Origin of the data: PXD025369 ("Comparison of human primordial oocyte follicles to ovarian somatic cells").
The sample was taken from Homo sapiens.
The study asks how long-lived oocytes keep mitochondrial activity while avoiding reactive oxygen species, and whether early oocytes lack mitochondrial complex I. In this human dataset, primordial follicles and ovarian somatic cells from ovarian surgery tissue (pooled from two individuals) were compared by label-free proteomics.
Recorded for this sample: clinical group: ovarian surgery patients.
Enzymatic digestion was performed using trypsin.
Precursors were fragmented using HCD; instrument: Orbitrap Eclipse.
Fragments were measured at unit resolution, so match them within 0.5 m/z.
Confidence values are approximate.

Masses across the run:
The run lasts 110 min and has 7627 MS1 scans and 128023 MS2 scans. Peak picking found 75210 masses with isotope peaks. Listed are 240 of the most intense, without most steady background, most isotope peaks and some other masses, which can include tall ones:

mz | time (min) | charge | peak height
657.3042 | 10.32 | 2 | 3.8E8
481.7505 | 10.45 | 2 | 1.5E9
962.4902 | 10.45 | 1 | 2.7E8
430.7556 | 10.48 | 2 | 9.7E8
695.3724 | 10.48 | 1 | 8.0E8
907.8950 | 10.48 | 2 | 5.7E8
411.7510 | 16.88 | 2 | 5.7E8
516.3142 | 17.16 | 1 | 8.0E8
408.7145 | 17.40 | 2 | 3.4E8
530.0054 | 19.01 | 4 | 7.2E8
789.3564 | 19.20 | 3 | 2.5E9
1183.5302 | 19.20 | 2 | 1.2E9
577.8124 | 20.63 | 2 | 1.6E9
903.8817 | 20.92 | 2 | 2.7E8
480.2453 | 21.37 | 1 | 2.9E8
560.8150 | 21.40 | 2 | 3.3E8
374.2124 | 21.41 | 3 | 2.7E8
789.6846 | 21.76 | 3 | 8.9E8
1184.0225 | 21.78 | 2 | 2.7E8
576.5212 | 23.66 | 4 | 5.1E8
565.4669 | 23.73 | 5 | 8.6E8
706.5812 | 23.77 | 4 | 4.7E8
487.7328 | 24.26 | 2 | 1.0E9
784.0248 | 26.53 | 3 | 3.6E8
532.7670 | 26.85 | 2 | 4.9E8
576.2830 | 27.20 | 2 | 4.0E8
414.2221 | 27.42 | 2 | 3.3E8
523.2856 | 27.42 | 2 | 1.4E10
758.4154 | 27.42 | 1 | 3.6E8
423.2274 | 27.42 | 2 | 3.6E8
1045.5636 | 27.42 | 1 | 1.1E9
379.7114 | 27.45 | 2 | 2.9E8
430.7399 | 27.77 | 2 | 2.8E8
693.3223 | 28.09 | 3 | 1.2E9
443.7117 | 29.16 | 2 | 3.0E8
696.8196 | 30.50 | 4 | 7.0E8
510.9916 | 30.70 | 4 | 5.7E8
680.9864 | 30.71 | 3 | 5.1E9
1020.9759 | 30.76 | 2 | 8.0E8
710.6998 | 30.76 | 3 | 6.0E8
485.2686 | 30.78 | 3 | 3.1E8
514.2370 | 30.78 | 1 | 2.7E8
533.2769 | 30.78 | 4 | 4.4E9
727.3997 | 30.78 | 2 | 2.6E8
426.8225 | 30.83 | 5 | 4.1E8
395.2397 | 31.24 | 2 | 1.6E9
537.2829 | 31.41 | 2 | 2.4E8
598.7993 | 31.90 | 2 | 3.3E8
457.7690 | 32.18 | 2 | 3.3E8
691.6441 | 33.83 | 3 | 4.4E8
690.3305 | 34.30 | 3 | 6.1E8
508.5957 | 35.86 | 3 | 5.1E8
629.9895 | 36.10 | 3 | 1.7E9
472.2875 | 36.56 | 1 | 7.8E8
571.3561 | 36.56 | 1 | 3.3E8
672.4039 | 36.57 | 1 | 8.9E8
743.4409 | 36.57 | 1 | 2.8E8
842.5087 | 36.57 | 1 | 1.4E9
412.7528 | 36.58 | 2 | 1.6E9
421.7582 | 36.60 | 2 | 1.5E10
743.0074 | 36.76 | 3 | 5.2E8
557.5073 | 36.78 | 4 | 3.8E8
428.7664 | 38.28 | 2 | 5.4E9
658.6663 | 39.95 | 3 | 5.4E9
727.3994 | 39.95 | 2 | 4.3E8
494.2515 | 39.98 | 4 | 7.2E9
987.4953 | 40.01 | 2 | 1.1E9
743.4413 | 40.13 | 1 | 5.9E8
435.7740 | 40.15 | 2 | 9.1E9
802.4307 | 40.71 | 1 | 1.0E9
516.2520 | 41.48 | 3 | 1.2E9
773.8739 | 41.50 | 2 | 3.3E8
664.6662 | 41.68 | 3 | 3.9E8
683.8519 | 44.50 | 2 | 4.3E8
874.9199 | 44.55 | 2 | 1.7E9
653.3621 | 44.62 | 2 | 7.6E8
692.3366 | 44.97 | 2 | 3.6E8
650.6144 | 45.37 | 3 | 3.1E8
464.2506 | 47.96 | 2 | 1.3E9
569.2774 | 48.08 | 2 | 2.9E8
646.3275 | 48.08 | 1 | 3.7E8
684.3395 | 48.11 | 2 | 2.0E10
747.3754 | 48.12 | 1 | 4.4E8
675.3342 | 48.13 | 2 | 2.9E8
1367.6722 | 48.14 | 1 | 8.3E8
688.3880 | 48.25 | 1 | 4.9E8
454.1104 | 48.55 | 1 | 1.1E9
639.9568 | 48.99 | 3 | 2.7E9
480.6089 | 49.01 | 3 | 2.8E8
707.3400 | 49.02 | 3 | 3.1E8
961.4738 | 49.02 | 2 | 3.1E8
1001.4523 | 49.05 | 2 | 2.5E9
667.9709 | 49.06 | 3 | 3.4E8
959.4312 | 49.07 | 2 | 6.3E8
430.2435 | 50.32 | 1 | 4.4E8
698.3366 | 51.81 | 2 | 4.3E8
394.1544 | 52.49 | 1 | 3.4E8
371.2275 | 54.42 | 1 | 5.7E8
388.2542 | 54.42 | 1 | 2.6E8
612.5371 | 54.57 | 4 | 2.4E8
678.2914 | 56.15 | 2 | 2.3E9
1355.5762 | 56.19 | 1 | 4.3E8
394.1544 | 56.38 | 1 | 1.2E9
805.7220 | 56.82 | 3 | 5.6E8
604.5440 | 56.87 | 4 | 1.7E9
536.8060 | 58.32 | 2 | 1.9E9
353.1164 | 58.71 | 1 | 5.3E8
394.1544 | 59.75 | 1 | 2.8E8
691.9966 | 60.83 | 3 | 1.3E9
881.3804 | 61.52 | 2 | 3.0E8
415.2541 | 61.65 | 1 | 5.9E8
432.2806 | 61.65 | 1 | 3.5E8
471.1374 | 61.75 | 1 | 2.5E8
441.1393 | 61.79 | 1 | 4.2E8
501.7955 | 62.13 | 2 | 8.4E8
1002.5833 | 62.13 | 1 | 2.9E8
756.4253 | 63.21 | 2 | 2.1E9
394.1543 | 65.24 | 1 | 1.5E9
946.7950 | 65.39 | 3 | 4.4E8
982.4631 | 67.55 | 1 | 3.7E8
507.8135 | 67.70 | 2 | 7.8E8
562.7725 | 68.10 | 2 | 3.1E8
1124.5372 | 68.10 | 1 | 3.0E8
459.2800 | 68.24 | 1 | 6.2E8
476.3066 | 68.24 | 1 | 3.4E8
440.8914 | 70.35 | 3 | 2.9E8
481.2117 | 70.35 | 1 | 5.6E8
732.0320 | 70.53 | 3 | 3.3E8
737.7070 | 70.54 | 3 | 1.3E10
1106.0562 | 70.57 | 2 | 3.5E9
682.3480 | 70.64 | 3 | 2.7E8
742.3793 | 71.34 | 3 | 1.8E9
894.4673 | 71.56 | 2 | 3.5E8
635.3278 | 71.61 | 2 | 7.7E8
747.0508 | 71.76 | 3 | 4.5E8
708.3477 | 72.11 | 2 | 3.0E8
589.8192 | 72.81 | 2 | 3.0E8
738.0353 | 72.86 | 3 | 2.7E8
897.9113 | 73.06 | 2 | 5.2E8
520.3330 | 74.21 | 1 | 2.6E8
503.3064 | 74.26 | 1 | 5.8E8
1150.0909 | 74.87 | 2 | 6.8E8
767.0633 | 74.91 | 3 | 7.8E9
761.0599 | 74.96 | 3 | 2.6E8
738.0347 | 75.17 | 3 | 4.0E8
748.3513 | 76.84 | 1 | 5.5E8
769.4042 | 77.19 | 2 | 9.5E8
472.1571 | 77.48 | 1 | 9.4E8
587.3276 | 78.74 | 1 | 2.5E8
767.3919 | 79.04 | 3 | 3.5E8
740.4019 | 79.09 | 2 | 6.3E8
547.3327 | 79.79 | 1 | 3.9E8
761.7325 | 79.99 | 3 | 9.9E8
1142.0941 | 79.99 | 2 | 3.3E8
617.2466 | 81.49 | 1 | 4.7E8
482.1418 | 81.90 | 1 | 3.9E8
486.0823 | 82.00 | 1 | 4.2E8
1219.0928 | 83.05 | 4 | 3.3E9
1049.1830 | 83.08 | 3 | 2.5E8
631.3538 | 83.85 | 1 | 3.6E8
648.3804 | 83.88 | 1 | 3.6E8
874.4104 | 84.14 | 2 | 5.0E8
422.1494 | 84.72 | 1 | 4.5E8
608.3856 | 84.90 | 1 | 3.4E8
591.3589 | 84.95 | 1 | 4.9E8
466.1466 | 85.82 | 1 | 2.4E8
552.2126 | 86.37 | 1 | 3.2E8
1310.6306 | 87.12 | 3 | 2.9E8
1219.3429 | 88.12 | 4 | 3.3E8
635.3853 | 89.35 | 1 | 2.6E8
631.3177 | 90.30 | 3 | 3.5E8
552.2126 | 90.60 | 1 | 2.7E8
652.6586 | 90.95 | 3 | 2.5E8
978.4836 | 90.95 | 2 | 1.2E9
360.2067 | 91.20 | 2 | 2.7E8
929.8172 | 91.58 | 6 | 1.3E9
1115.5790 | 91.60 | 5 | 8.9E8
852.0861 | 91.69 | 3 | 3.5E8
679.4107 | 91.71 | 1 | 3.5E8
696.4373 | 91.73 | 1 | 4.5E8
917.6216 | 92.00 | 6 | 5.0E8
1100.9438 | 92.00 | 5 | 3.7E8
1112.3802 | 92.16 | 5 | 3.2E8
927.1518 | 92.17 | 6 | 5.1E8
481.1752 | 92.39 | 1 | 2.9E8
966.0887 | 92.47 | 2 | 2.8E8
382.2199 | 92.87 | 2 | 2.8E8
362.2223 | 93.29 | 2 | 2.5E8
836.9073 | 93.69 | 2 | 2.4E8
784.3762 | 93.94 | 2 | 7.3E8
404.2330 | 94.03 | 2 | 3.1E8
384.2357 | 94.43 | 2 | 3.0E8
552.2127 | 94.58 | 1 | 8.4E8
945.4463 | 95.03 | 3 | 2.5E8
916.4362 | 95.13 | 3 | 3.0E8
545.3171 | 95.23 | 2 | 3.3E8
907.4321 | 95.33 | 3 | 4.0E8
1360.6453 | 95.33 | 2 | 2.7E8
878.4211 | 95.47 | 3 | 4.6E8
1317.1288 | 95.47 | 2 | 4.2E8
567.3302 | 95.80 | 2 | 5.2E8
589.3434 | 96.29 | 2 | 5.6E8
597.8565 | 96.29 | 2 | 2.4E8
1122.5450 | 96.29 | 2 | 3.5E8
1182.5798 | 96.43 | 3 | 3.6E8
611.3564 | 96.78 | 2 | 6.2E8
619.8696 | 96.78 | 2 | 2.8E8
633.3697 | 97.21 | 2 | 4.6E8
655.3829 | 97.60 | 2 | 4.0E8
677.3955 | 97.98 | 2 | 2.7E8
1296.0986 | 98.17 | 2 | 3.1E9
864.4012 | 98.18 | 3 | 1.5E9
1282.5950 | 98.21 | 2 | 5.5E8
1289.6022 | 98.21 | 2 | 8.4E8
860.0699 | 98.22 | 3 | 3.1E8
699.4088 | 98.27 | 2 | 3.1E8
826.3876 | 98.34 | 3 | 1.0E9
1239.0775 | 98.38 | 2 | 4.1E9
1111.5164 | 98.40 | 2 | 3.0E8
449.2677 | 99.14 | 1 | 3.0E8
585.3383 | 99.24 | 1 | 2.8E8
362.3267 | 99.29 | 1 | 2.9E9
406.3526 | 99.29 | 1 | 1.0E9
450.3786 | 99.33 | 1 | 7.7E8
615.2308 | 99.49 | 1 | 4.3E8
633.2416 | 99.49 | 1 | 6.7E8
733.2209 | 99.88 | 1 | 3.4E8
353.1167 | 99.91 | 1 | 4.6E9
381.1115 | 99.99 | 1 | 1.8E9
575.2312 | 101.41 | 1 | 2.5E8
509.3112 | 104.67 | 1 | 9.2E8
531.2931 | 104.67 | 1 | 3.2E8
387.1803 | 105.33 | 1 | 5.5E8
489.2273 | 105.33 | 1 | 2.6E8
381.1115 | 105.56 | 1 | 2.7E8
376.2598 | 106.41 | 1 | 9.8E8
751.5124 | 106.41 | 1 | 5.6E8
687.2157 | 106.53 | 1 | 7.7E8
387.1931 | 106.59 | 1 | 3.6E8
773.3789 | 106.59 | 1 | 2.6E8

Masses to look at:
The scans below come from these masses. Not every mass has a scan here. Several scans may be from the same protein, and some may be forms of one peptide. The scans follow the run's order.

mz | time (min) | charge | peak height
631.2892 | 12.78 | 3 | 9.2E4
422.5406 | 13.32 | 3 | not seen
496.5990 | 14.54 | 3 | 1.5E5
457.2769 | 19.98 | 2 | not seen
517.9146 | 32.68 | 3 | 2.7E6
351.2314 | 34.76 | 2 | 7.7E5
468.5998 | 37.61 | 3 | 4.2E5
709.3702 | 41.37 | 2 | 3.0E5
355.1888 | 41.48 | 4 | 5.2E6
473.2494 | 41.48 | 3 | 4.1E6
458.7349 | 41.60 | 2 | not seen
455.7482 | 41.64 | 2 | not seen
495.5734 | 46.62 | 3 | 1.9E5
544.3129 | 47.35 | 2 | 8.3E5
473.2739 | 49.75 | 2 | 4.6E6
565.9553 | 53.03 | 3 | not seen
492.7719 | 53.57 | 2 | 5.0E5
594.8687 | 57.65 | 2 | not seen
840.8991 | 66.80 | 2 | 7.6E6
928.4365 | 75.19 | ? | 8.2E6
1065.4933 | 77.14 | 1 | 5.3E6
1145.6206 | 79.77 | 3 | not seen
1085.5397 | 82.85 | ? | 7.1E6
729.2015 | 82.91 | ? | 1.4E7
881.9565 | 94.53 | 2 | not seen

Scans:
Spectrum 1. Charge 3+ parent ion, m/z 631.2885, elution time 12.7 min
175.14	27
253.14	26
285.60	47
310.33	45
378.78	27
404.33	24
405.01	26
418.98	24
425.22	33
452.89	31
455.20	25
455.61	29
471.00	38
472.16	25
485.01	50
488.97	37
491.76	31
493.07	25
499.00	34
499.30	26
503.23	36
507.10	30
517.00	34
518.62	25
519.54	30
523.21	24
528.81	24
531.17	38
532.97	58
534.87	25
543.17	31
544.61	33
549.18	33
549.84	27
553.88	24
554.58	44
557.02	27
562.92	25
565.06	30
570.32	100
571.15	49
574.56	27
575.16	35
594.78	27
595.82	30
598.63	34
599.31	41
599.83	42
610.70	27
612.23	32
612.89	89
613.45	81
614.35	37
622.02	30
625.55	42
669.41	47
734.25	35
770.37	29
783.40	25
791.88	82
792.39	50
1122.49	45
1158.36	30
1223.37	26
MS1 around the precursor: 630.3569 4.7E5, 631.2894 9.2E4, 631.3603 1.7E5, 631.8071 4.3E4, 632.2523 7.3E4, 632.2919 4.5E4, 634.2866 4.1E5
Peptide call: NRNNAVTGSEDAHTDYK - 99%
Protein: UDP-N-acetylglucosamine transferase subunit ALG13 (ALG13, Q9NP73)
Fragment annotation:
- b2-H2O, 253.14
- b5 2+, 285.60
- y2, 310.33
- y3, 425.22
- b4, 499.30
- b5, 570.32
- b5 iso1, 571.15
- y11 2+, 612.23
- precursor-H2O 3+, 625.55
- b6, 669.41
- y6 or b14 2+, 734.25
- b7, 770.37
- b15 2+, 791.88
- y10, 1122.49

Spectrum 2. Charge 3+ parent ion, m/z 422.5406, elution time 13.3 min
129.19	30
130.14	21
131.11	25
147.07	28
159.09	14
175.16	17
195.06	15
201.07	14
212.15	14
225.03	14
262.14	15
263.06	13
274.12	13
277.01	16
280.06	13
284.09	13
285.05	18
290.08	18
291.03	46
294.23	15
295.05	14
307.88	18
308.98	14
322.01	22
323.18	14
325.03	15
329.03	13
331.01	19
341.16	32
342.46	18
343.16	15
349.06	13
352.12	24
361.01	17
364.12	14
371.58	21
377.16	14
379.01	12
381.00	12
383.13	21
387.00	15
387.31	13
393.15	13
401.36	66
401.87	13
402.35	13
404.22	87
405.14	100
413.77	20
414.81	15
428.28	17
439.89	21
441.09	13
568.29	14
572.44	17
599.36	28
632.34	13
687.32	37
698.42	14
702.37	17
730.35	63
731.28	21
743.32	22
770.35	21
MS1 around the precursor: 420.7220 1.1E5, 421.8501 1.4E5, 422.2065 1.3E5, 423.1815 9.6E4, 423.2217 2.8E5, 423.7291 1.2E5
Peptide call: no confident match

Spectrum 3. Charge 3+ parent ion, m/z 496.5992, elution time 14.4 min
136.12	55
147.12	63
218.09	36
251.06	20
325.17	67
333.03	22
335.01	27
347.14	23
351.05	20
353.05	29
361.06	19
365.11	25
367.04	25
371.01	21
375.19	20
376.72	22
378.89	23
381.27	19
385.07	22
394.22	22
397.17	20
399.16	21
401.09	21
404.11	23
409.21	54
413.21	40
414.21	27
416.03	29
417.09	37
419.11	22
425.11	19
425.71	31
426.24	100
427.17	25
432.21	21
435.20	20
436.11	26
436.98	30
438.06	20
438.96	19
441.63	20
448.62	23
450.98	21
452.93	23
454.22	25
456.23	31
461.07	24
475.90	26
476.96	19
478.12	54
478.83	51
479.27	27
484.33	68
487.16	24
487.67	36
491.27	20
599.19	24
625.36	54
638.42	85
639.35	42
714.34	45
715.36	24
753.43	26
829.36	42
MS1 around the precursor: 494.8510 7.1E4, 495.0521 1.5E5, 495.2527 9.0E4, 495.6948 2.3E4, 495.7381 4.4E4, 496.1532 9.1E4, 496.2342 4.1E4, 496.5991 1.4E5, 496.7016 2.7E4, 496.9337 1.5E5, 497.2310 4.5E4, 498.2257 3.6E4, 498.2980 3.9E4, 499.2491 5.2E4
Peptide call: RQQAPGPQQAPGPR - 99%
Protein: Y-box-binding protein 2 (YBX2, Q9Y2T7)
Fragment annotation:
- b3, 413.21
- y8 2+, 425.71
- y4, 426.24
- y4 iso1, 427.17
- b8 2+, 432.21
- y9 2+, 454.22
- b4, 484.33
- y6, 625.36
- b6, 638.42
- b6 iso1, 639.35
- y7, 753.43

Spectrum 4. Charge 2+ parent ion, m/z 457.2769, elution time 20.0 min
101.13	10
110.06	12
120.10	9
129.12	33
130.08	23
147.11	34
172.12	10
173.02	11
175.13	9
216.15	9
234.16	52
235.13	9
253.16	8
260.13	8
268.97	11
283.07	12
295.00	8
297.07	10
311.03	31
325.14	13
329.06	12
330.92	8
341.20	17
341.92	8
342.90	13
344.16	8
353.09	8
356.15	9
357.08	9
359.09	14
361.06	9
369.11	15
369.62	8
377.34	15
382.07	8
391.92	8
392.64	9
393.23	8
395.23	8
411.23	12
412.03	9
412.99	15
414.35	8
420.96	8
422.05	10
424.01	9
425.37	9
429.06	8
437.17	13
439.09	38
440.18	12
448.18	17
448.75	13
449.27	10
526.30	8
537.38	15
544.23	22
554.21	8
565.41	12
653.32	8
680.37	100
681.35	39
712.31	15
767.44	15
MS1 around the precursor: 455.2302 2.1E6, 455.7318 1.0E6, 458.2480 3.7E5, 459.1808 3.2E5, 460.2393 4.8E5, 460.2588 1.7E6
Peptide call: LRVPVDSK - 98%
Protein: Zona pellucida sperm-binding protein 4 (ZP4, Q12836)
Fragment annotation:
- y1-H2O, 129.12
- y1, 147.11
- y2, 234.16
- b2-NH3, 253.16
- a3, 341.20
- b3, 369.11
- y7-H2O 2+, 391.92
- b5, 565.41
- b6, 680.37
- b6 iso1, 681.35
- b7, 767.44

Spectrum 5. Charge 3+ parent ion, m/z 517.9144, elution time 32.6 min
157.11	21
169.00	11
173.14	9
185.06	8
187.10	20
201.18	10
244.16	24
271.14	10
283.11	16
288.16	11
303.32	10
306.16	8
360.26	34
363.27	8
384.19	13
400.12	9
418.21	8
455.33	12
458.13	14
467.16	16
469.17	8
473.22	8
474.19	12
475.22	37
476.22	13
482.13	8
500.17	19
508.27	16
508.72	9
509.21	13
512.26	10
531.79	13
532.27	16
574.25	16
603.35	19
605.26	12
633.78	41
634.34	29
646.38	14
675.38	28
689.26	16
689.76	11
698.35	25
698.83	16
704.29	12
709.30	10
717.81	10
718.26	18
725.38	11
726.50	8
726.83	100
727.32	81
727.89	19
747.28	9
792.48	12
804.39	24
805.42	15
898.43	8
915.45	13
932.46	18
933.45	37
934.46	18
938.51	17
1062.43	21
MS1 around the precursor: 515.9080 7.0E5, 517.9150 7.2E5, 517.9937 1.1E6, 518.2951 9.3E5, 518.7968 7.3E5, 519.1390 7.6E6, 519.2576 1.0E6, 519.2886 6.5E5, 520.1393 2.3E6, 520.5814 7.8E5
Peptide call: VGEGFEEETVDGRK - 99%
Protein: Cellular retinoic acid-binding protein 1 (CRABP1, P29762)
Fragment annotation:
- b2, 157.11
- y2, 303.32
- y3, 360.26
- y8 2+, 467.16
- b5-NH3, 473.22
- y4, 475.22
- y4 iso1, 476.22
- y9 2+, 531.79
- y5, 574.25
- y10 2+, 605.26
- y11 2+, 633.78
- y6, 675.38
- y12 2+, 698.35
- y13 2+, 726.83
- y7, 804.39
- y7 iso1, 805.42
- y8, 933.45
- y8 iso1, 934.46
- y9, 1062.43

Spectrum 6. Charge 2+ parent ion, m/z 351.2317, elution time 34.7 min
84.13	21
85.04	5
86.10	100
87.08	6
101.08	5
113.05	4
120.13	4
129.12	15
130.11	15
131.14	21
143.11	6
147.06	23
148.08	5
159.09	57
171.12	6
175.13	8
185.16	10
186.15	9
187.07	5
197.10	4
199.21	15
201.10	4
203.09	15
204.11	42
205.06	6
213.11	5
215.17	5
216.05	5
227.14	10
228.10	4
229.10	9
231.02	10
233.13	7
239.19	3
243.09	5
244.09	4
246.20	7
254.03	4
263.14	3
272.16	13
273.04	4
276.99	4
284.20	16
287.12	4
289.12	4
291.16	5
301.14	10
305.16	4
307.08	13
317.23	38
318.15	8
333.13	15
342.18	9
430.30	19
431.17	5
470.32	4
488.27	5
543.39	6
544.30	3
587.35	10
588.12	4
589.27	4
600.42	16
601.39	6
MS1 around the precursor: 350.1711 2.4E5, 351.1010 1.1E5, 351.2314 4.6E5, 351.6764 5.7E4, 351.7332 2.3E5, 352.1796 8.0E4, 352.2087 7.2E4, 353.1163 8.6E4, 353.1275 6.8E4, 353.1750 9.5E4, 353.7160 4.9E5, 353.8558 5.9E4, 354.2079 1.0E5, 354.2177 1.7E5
Peptide call: TGLIIGK - 95%
Protein: Far upstream element-binding protein 1 (FUBP1, Q96AE4)
Fragment annotation:
- L/I immonium, 86.10
- y1-H2O, 129.12
- y1-NH3, 130.11
- a2, 131.14
- y1, 147.06
- b2, 159.09
- y2, 204.11
- b3, 272.16
- y3, 317.23
- precursor-H2O 2+, 342.18
- y4, 430.30
- y4 iso1, 431.17
- y5, 543.39
- y6, 600.42
- y6 iso1, 601.39

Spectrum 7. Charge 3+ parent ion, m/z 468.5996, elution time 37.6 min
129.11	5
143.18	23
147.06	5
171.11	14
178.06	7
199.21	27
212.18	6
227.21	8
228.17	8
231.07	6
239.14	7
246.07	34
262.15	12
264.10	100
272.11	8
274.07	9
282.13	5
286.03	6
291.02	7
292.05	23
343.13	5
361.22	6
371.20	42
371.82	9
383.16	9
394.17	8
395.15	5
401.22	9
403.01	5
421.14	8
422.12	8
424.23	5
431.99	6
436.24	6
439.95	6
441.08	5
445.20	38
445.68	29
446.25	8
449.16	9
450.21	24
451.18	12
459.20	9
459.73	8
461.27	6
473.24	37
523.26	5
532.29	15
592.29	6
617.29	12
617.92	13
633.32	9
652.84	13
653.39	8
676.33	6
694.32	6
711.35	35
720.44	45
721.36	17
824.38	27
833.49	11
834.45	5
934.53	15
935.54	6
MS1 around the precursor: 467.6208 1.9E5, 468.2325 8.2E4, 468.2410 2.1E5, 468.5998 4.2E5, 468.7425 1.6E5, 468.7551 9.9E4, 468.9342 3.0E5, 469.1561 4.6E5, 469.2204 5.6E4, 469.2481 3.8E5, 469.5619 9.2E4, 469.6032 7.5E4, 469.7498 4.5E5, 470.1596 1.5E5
Peptide call: VAGLETISTATGRK - 99%
Protein: Delta(14)-sterol reductase TM7SF2 (TM7SF2, O76062)
Fragment annotation:
- y1-H2O, 129.11
- a2, 143.18
- y1, 147.06
- b2, 171.11
- y4, 461.27
- y5, 532.29
- y12 2+, 617.29
- y6, 633.32
- y13 2+, 652.84
- y7, 720.44
- y7 iso1, 721.36
- y8, 833.49
- y8 iso1, 834.45
- y9, 934.53
- y9 iso1, 935.54

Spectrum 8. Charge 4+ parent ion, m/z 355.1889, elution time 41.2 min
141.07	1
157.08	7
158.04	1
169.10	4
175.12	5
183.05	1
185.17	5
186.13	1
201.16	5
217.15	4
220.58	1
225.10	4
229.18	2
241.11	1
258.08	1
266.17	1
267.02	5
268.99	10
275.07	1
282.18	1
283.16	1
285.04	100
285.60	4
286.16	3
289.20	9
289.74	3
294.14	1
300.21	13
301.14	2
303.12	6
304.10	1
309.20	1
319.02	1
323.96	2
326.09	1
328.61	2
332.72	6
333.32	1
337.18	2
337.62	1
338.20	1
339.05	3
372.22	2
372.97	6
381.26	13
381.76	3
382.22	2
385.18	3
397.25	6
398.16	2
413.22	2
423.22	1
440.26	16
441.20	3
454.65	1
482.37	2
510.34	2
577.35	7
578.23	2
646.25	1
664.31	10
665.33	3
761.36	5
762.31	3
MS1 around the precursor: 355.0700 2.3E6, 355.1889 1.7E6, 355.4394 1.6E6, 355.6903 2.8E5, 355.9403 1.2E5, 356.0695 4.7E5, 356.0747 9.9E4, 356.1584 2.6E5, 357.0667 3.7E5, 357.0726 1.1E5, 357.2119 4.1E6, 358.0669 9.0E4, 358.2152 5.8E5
Peptide call: ALDLPFPSHHQR - 99%
Protein: Zona pellucida sperm-binding protein 4 (ZP4, Q12836)
Fragment annotation:
- y1, 175.12
- b2, 185.17
- y2-H2O, 285.04
- y4 2+, 289.20
- b3, 300.21
- y2, 303.12
- y5 2+, 332.72
- y6 2+, 381.26
- y3, 440.26
- y3 iso1, 441.20
- y4, 577.35
- y4 iso1, 578.23
- y5, 664.31
- y5 iso1, 665.33
- y6, 761.36
- y6 iso1, 762.31

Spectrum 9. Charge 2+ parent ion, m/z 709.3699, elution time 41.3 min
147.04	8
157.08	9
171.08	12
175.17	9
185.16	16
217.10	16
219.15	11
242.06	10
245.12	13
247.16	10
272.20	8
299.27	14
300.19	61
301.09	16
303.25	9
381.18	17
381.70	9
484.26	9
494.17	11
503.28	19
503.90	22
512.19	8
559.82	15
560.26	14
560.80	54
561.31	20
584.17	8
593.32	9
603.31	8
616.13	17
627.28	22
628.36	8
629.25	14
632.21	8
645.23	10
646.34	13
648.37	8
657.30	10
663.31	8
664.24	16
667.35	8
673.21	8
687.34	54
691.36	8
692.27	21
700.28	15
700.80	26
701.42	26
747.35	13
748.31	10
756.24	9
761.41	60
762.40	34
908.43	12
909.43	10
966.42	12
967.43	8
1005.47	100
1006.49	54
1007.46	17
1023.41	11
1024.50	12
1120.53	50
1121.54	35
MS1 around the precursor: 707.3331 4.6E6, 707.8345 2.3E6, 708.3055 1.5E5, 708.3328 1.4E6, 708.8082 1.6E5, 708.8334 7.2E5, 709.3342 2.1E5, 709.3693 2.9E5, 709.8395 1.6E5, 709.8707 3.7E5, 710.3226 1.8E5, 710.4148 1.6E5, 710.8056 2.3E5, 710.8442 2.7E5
Same neutral mass as scan 8, in a different charge state and at about the same time. Shared peaks include scan 8's b2, b3, y1, y2, y5, y6 and y6 2+.
Peptide call: ALDLPFPSHHQR - 99%
Protein: Zona pellucida sperm-binding protein 4 (ZP4, Q12836)
Fragment annotation:
- y1-H2O or a2, 157.08
- y1, 175.17
- b2, 185.16
- a3, 272.20
- b3, 300.19
- y2, 303.25
- y6 2+, 381.18
- y8 2+, 503.28
- y9 2+, 559.82
- y4-NH3, 560.26
- y5-H2O, 646.34
- b6, 657.30
- y5, 664.24
- precursor-H2O 2+, 700.28
- y6, 761.41
- y6 iso1, 762.40
- y7, 908.43
- y8, 1005.47
- y8 iso1, 1006.49

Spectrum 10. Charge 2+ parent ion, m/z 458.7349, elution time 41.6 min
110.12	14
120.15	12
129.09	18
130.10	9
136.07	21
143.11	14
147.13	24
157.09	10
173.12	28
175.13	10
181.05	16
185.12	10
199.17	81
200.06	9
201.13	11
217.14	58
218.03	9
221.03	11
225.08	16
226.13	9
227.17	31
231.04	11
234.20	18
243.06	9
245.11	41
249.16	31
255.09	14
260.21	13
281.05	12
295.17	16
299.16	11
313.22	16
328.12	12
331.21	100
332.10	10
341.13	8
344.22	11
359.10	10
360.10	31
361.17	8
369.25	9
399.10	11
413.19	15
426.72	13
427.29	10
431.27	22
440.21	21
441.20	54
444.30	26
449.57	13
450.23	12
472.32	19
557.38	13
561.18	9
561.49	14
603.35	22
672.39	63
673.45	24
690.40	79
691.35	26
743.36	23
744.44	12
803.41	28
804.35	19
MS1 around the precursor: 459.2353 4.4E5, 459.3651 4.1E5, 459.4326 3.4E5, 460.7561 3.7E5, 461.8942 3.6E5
Peptide call: DEDLLPSK - 99%
Protein: Leucine carboxyl methyltransferase 1 (LCMT1, Q9UIC8)
Fragment annotation:
- y1-H2O, 129.09
- y1, 147.13
- a2, 217.14
- b2-H2O, 227.17
- y2, 234.20
- b2, 245.11
- y3-H2O, 313.22
- y3, 331.21
- b3, 360.10
- b3 iso1, 361.17
- y4-NH3, 427.29
- y4, 444.30
- y5, 557.38
- y6, 672.39
- y6 iso1, 673.45

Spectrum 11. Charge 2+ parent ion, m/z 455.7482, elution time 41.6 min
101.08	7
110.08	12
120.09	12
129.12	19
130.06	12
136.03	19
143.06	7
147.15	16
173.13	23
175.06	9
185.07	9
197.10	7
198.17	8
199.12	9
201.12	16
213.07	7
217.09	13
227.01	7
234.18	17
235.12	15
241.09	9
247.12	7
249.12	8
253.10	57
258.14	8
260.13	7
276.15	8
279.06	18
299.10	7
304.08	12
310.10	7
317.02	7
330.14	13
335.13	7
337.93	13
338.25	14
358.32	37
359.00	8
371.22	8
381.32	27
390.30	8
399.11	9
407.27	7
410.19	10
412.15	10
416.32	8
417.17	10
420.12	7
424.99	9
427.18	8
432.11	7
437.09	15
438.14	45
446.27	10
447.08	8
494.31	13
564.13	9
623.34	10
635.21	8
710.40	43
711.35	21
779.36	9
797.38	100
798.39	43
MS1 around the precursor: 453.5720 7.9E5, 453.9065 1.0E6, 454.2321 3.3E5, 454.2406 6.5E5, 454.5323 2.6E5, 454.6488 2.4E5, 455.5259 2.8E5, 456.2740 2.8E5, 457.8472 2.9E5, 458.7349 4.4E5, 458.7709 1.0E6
Peptide call: ISSELFSK - 99%
Protein: Synaptonemal complex protein 2-like (SYCP2L, Q5T4T6)
Fragment annotation:
- F immonium, 120.09
- y1-H2O, 129.12
- y1, 147.15
- a2, 173.13
- b2, 201.12
- y2, 234.18
- a3, 260.13
- y3, 381.32
- b4, 417.17
- y4, 494.31
- y5, 623.34
- y6, 710.40
- y6 iso1, 711.35
- y7, 797.38
- y7 iso1, 798.39

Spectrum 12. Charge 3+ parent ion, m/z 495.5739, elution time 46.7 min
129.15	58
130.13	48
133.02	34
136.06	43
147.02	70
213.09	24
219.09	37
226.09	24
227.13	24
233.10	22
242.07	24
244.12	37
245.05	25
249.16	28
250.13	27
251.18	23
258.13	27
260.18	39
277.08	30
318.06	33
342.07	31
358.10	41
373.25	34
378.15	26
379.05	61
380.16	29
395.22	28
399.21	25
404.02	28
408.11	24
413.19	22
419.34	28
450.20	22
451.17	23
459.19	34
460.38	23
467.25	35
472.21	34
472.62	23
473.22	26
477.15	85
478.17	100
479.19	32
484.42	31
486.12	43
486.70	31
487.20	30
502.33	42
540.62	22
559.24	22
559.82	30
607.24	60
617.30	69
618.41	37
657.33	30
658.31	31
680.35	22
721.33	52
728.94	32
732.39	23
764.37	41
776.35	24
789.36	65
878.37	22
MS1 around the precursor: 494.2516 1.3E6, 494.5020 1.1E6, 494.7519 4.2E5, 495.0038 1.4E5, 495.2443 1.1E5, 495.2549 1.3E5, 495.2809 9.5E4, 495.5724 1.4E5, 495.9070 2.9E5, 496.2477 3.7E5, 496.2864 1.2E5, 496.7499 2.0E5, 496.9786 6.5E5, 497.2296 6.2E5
Peptide call: M[+15.9949]RSSENFDELLK - 99%
Protein: Cellular retinoic acid-binding protein 1 (CRABP1, P29762)
Fragment annotation:
- y1, 147.02
- y2, 260.18
- y3, 373.25
- a4, 450.20
- b4, 478.17
- b4 iso1, 479.19
- y4, 502.33
- b5, 607.24
- y5, 617.30
- y5 iso1, 618.41
- b6, 721.33
- y6, 764.37
- y7, 878.37

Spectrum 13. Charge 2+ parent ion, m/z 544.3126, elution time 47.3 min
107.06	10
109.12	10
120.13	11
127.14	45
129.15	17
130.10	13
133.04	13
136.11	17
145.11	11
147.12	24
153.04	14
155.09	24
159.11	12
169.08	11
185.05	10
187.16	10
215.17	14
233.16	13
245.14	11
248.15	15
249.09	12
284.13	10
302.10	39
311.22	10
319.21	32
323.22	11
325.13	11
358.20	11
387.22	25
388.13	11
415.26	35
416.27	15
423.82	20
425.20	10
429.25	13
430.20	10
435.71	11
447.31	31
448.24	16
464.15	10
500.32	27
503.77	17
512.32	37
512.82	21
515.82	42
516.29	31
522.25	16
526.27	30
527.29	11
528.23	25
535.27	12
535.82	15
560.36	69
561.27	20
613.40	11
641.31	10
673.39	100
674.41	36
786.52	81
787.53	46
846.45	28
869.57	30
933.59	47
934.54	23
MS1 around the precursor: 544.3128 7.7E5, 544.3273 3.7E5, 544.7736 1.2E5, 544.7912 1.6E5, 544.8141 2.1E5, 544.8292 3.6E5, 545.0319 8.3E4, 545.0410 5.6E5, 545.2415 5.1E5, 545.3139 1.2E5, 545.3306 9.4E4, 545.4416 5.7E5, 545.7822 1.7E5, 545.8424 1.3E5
Peptide call: GPM[+15.9949]ILLQATK - 99%
Protein: Zona pellucida sperm-binding protein 4 (ZP4, Q12836)
Fragment annotation:
- a2, 127.14
- y1-H2O, 129.15
- y1, 147.12
- b2, 155.09
- y2, 248.15
- b3-H2O, 284.13
- b3, 302.10
- y3, 319.21
- a4, 387.22
- b4, 415.26
- y4-H2O, 429.25
- y4, 447.31
- a5, 500.32
- y9 2+, 515.82
- b5, 528.23
- precursor-H2O 2+, 535.27
- y5, 560.36
- y5 iso1, 561.27
- a6, 613.40
- b6, 641.31
- y6, 673.39
- y6 iso1, 674.41
- y7, 786.52
- y7 iso1, 787.53
- y8, 933.59
- y8 iso1, 934.54

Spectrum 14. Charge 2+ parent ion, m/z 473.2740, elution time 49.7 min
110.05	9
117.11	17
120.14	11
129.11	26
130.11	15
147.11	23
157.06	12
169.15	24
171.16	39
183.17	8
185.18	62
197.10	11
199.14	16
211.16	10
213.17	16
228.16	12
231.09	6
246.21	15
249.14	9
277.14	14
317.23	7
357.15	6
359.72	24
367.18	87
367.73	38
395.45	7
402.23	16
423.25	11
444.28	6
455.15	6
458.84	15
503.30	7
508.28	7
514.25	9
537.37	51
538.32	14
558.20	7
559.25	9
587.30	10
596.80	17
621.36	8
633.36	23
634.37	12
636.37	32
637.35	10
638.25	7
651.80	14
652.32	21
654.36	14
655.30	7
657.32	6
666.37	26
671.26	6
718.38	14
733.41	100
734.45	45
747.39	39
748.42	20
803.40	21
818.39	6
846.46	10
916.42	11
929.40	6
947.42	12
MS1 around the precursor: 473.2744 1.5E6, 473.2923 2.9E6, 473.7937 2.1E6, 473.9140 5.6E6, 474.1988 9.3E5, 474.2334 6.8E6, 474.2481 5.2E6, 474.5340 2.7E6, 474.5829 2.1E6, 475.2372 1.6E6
Peptide call: no confident match

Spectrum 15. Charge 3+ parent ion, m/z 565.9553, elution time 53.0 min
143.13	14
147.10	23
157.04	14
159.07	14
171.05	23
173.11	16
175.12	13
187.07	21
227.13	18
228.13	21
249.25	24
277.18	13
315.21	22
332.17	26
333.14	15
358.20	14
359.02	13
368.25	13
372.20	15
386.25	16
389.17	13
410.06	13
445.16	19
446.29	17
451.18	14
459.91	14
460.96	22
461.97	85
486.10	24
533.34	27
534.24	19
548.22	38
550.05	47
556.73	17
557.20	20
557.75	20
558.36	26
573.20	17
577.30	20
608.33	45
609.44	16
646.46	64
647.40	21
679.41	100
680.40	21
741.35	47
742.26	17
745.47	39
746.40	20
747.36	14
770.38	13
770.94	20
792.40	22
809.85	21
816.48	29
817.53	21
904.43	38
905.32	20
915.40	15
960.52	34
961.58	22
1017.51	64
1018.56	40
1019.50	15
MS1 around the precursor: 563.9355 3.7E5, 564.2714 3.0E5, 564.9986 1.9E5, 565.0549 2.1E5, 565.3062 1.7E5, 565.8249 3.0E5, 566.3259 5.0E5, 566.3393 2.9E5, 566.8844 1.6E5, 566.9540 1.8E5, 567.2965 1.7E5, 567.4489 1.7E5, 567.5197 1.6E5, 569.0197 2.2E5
Peptide call: AYHNSPAYLAYINAK - 99%
Protein: SWI/SNF-related matrix-associated actin-dependent regulator of chromatin subfamily E member 1 (SMARCE1, Q969G3)
Fragment annotation:
- y1, 147.10
- y3-NH3, 315.21
- y3, 332.17
- b3, 372.20
- y4, 445.16
- b5, 573.20
- y5, 608.33
- y5 iso1, 609.44
- y6, 679.41
- y6 iso1, 680.40
- b7, 741.35
- b7 iso1, 742.26
- y7, 792.40
- b8, 904.43
- b8 iso1, 905.32
- b9, 1017.51
- b9 iso1, 1018.56

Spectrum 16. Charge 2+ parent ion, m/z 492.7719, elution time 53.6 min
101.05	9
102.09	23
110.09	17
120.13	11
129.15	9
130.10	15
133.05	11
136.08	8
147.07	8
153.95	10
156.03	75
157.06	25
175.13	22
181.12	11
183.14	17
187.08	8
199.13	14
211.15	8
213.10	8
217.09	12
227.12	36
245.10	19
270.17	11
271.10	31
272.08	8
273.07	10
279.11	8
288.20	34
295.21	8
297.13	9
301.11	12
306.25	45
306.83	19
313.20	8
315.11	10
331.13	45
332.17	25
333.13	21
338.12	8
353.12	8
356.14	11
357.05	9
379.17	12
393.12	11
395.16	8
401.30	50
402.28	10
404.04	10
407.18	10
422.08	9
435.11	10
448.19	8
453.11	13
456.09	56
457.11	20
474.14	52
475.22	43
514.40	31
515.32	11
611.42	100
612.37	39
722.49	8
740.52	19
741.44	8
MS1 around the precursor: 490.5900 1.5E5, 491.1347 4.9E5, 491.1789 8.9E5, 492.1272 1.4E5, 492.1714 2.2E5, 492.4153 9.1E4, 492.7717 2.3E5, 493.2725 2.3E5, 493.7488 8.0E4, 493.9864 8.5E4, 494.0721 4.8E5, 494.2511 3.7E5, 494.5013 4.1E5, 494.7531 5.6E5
Peptide call: EDEPLLIR - 99%
Protein: Synaptonemal complex protein 2-like (SYCP2L, Q5T4T6)
Fragment annotation:
- a1, 102.09
- y1, 175.13
- a2, 217.09
- b2-H2O, 227.12
- b2, 245.10
- y2-H2O, 270.17
- y2, 288.20
- y5 2+, 306.25
- b3-H2O, 356.14
- y3, 401.30
- y3 iso1, 402.28
- b4-H2O, 453.11
- y4, 514.40
- y4 iso1, 515.32
- y5, 611.42
- y5 iso1, 612.37
- y6-H2O, 722.49
- y6, 740.52
- y6 iso1, 741.44

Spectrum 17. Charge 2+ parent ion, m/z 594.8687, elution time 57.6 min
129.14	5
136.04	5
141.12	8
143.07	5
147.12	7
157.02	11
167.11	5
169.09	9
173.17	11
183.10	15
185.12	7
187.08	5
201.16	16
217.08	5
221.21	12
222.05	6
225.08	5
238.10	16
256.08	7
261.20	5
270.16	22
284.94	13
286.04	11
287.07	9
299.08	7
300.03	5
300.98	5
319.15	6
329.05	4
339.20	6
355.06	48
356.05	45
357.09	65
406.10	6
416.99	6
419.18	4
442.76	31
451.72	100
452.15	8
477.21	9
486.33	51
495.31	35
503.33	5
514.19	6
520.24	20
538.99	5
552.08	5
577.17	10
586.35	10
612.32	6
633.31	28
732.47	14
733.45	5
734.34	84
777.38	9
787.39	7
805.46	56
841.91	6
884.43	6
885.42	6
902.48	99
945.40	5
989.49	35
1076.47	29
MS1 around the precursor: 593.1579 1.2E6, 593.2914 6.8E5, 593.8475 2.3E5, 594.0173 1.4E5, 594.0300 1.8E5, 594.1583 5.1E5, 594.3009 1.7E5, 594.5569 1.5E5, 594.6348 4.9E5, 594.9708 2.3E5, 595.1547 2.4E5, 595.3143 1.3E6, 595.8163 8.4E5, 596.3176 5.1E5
Peptide call: RLLERYIPK picked at isotope +1 - 95%
Protein: Ankyrin repeat domain-containing protein 31 (ANKRD31, Q8N7Z5)
Fragment annotation:
- Y immonium, 136.04
- y1, 147.12
- b2, 270.16
- a3, 355.06
- y3, 357.09
- b4-NH3, 495.31
- y4-NH3, 503.33
- y4, 520.24
- y6-H2O, 787.39
- y6, 805.46

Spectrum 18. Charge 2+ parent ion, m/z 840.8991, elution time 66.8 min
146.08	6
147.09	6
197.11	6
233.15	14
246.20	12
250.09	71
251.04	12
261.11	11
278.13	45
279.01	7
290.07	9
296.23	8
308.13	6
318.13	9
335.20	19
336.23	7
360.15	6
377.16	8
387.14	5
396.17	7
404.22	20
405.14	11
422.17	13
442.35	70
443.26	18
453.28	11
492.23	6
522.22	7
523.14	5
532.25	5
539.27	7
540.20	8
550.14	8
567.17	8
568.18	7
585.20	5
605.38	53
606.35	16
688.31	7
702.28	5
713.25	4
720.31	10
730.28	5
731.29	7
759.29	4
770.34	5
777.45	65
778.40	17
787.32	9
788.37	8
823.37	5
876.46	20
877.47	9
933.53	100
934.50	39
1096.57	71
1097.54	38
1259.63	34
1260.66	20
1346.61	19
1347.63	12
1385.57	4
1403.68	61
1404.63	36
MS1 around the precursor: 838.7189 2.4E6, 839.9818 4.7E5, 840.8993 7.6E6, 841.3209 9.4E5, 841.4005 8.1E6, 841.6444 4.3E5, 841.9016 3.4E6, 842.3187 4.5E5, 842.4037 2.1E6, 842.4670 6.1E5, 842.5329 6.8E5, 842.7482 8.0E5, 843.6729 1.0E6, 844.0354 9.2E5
Peptide call: NYGSYYGVGDYPVVK - 99%
Protein: Zona pellucida sperm-binding protein 4 (ZP4, Q12836)
Fragment annotation:
- y1, 147.09
- y2, 246.20
- a2, 250.09
- b2-NH3, 261.11
- b2, 278.13
- b3-NH3, 318.13
- b3, 335.20
- b4-H2O, 404.22
- b4, 422.17
- y4, 442.35
- y4 iso1, 443.26
- b5-H2O, 567.17
- b5, 585.20
- y5, 605.38
- y5 iso1, 606.35
- y6 or a6, 720.31
- b6-H2O, 730.28
- b6-NH3, 731.29
- y7, 777.45
- y7 iso1, 778.40
- b7-H2O, 787.32
- y8, 876.46
- y8 iso1, 877.47
- y9, 933.53
- y9 iso1, 934.50
- y10, 1096.57
- y10 iso1, 1097.54
- y11, 1259.63
- y11 iso1, 1260.66
- y12, 1346.61
- y12 iso1, 1347.63
- y13, 1403.68
- y13 iso1, 1404.63

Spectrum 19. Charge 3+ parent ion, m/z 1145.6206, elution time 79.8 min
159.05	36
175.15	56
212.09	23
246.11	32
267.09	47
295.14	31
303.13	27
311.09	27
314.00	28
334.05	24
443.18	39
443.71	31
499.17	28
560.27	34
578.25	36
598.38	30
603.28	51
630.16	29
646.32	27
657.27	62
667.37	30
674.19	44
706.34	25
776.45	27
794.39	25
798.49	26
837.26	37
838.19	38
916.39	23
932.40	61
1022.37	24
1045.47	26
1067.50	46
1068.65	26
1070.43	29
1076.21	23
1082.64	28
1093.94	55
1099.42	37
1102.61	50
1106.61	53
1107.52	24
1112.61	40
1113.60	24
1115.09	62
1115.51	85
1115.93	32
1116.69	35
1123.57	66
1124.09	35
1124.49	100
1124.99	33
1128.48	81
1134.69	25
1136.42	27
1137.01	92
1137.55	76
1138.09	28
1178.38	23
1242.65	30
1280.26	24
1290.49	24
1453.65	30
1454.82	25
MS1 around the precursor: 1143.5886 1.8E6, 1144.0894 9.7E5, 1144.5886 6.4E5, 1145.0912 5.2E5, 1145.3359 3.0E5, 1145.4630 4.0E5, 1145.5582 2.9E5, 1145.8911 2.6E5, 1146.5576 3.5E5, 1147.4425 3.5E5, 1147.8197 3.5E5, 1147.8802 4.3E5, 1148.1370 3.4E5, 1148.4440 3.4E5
Peptide call: none found

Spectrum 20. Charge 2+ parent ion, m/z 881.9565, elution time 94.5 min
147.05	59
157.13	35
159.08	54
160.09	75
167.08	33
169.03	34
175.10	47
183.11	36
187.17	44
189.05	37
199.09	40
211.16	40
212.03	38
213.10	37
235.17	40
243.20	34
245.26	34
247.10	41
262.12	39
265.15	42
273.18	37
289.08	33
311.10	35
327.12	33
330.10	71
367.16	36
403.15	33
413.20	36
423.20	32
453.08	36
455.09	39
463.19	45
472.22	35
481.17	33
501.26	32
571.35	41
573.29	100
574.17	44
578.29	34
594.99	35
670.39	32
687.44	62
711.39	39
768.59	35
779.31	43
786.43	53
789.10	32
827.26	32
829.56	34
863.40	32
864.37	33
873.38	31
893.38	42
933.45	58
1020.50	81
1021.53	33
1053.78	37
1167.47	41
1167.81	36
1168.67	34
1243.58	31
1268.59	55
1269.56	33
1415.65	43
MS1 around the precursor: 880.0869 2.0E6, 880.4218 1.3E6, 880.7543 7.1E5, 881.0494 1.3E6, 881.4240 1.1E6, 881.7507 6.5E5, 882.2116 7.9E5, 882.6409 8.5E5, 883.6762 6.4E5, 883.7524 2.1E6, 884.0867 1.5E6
Peptide call: FSIFTFSFVNPTVEK - 99%
Protein: Zona pellucida sperm-binding protein 4 (ZP4, Q12836)
Fragment annotation:
- y1, 147.05
- b2, 235.17
- b3-H2O, 330.10
- y5, 573.29
- y5 iso1, 574.17
- b5-H2O, 578.29
- y6, 687.44
- y7, 786.43
- y8, 933.45
- y9, 1020.50
- y9 iso1, 1021.53
- y10, 1167.47
- y11, 1268.59
- y11 iso1, 1269.56
- y12, 1415.65

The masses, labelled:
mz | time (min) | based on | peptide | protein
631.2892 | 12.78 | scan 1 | NRNNAVTGSEDAHTDYK | ALG13
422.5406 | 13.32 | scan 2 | unassigned | -
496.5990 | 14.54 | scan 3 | RQQAPGPQQAPGPR | YBX2
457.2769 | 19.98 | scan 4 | LRVPVDSK | ZP4
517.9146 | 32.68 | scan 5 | VGEGFEEETVDGRK | CRABP1
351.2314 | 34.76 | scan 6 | TGLIIGK | FUBP1
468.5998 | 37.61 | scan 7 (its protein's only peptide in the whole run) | VAGLETISTATGRK | TM7SF2 (rests on one peptide)
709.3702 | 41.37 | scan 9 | ALDLPFPSHHQR | ZP4
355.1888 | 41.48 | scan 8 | ALDLPFPSHHQR | ZP4
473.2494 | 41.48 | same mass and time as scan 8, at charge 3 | ALDLPFPSHHQR | ZP4
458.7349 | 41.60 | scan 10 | DEDLLPSK | LCMT1
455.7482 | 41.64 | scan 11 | ISSELFSK | SYCP2L
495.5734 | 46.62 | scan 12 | M[+15.9949]RSSENFDELLK | CRABP1
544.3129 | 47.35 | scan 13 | GPM[+15.9949]ILLQATK | ZP4
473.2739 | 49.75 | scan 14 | unassigned | -
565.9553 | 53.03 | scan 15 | AYHNSPAYLAYINAK | SMARCE1
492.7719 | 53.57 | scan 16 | EDEPLLIR | SYCP2L
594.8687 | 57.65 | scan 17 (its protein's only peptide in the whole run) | RLLERYIPK picked at isotope +1 | ANKRD31 (rests on one peptide)
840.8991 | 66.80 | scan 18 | NYGSYYGVGDYPVVK | ZP4
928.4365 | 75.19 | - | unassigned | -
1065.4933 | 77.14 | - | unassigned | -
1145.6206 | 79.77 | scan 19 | unassigned | -
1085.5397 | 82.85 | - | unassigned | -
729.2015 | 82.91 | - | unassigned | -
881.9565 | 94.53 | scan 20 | FSIFTFSFVNPTVEK | ZP4

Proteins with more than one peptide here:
- Scans 4, 8, 9, 13, 18 and 20: 5 peptides of Zona pellucida sperm-binding protein 4 (ZP4, Q12836). These scans cover residues 326-340, 405-431, 483-492 and 498-505 of its 540 residues.
- Scans 5 and 12: 2 peptides of Cellular retinoic acid-binding protein 1 (CRABP1, P29762). These scans cover residues 10-21 and 68-81 of its 137 residues.
- Scans 11 and 16: 2 peptides of Synaptonemal complex protein 2-like (SYCP2L, Q5T4T6). These scans cover residues 99-106 and 414-421 of its 812 residues.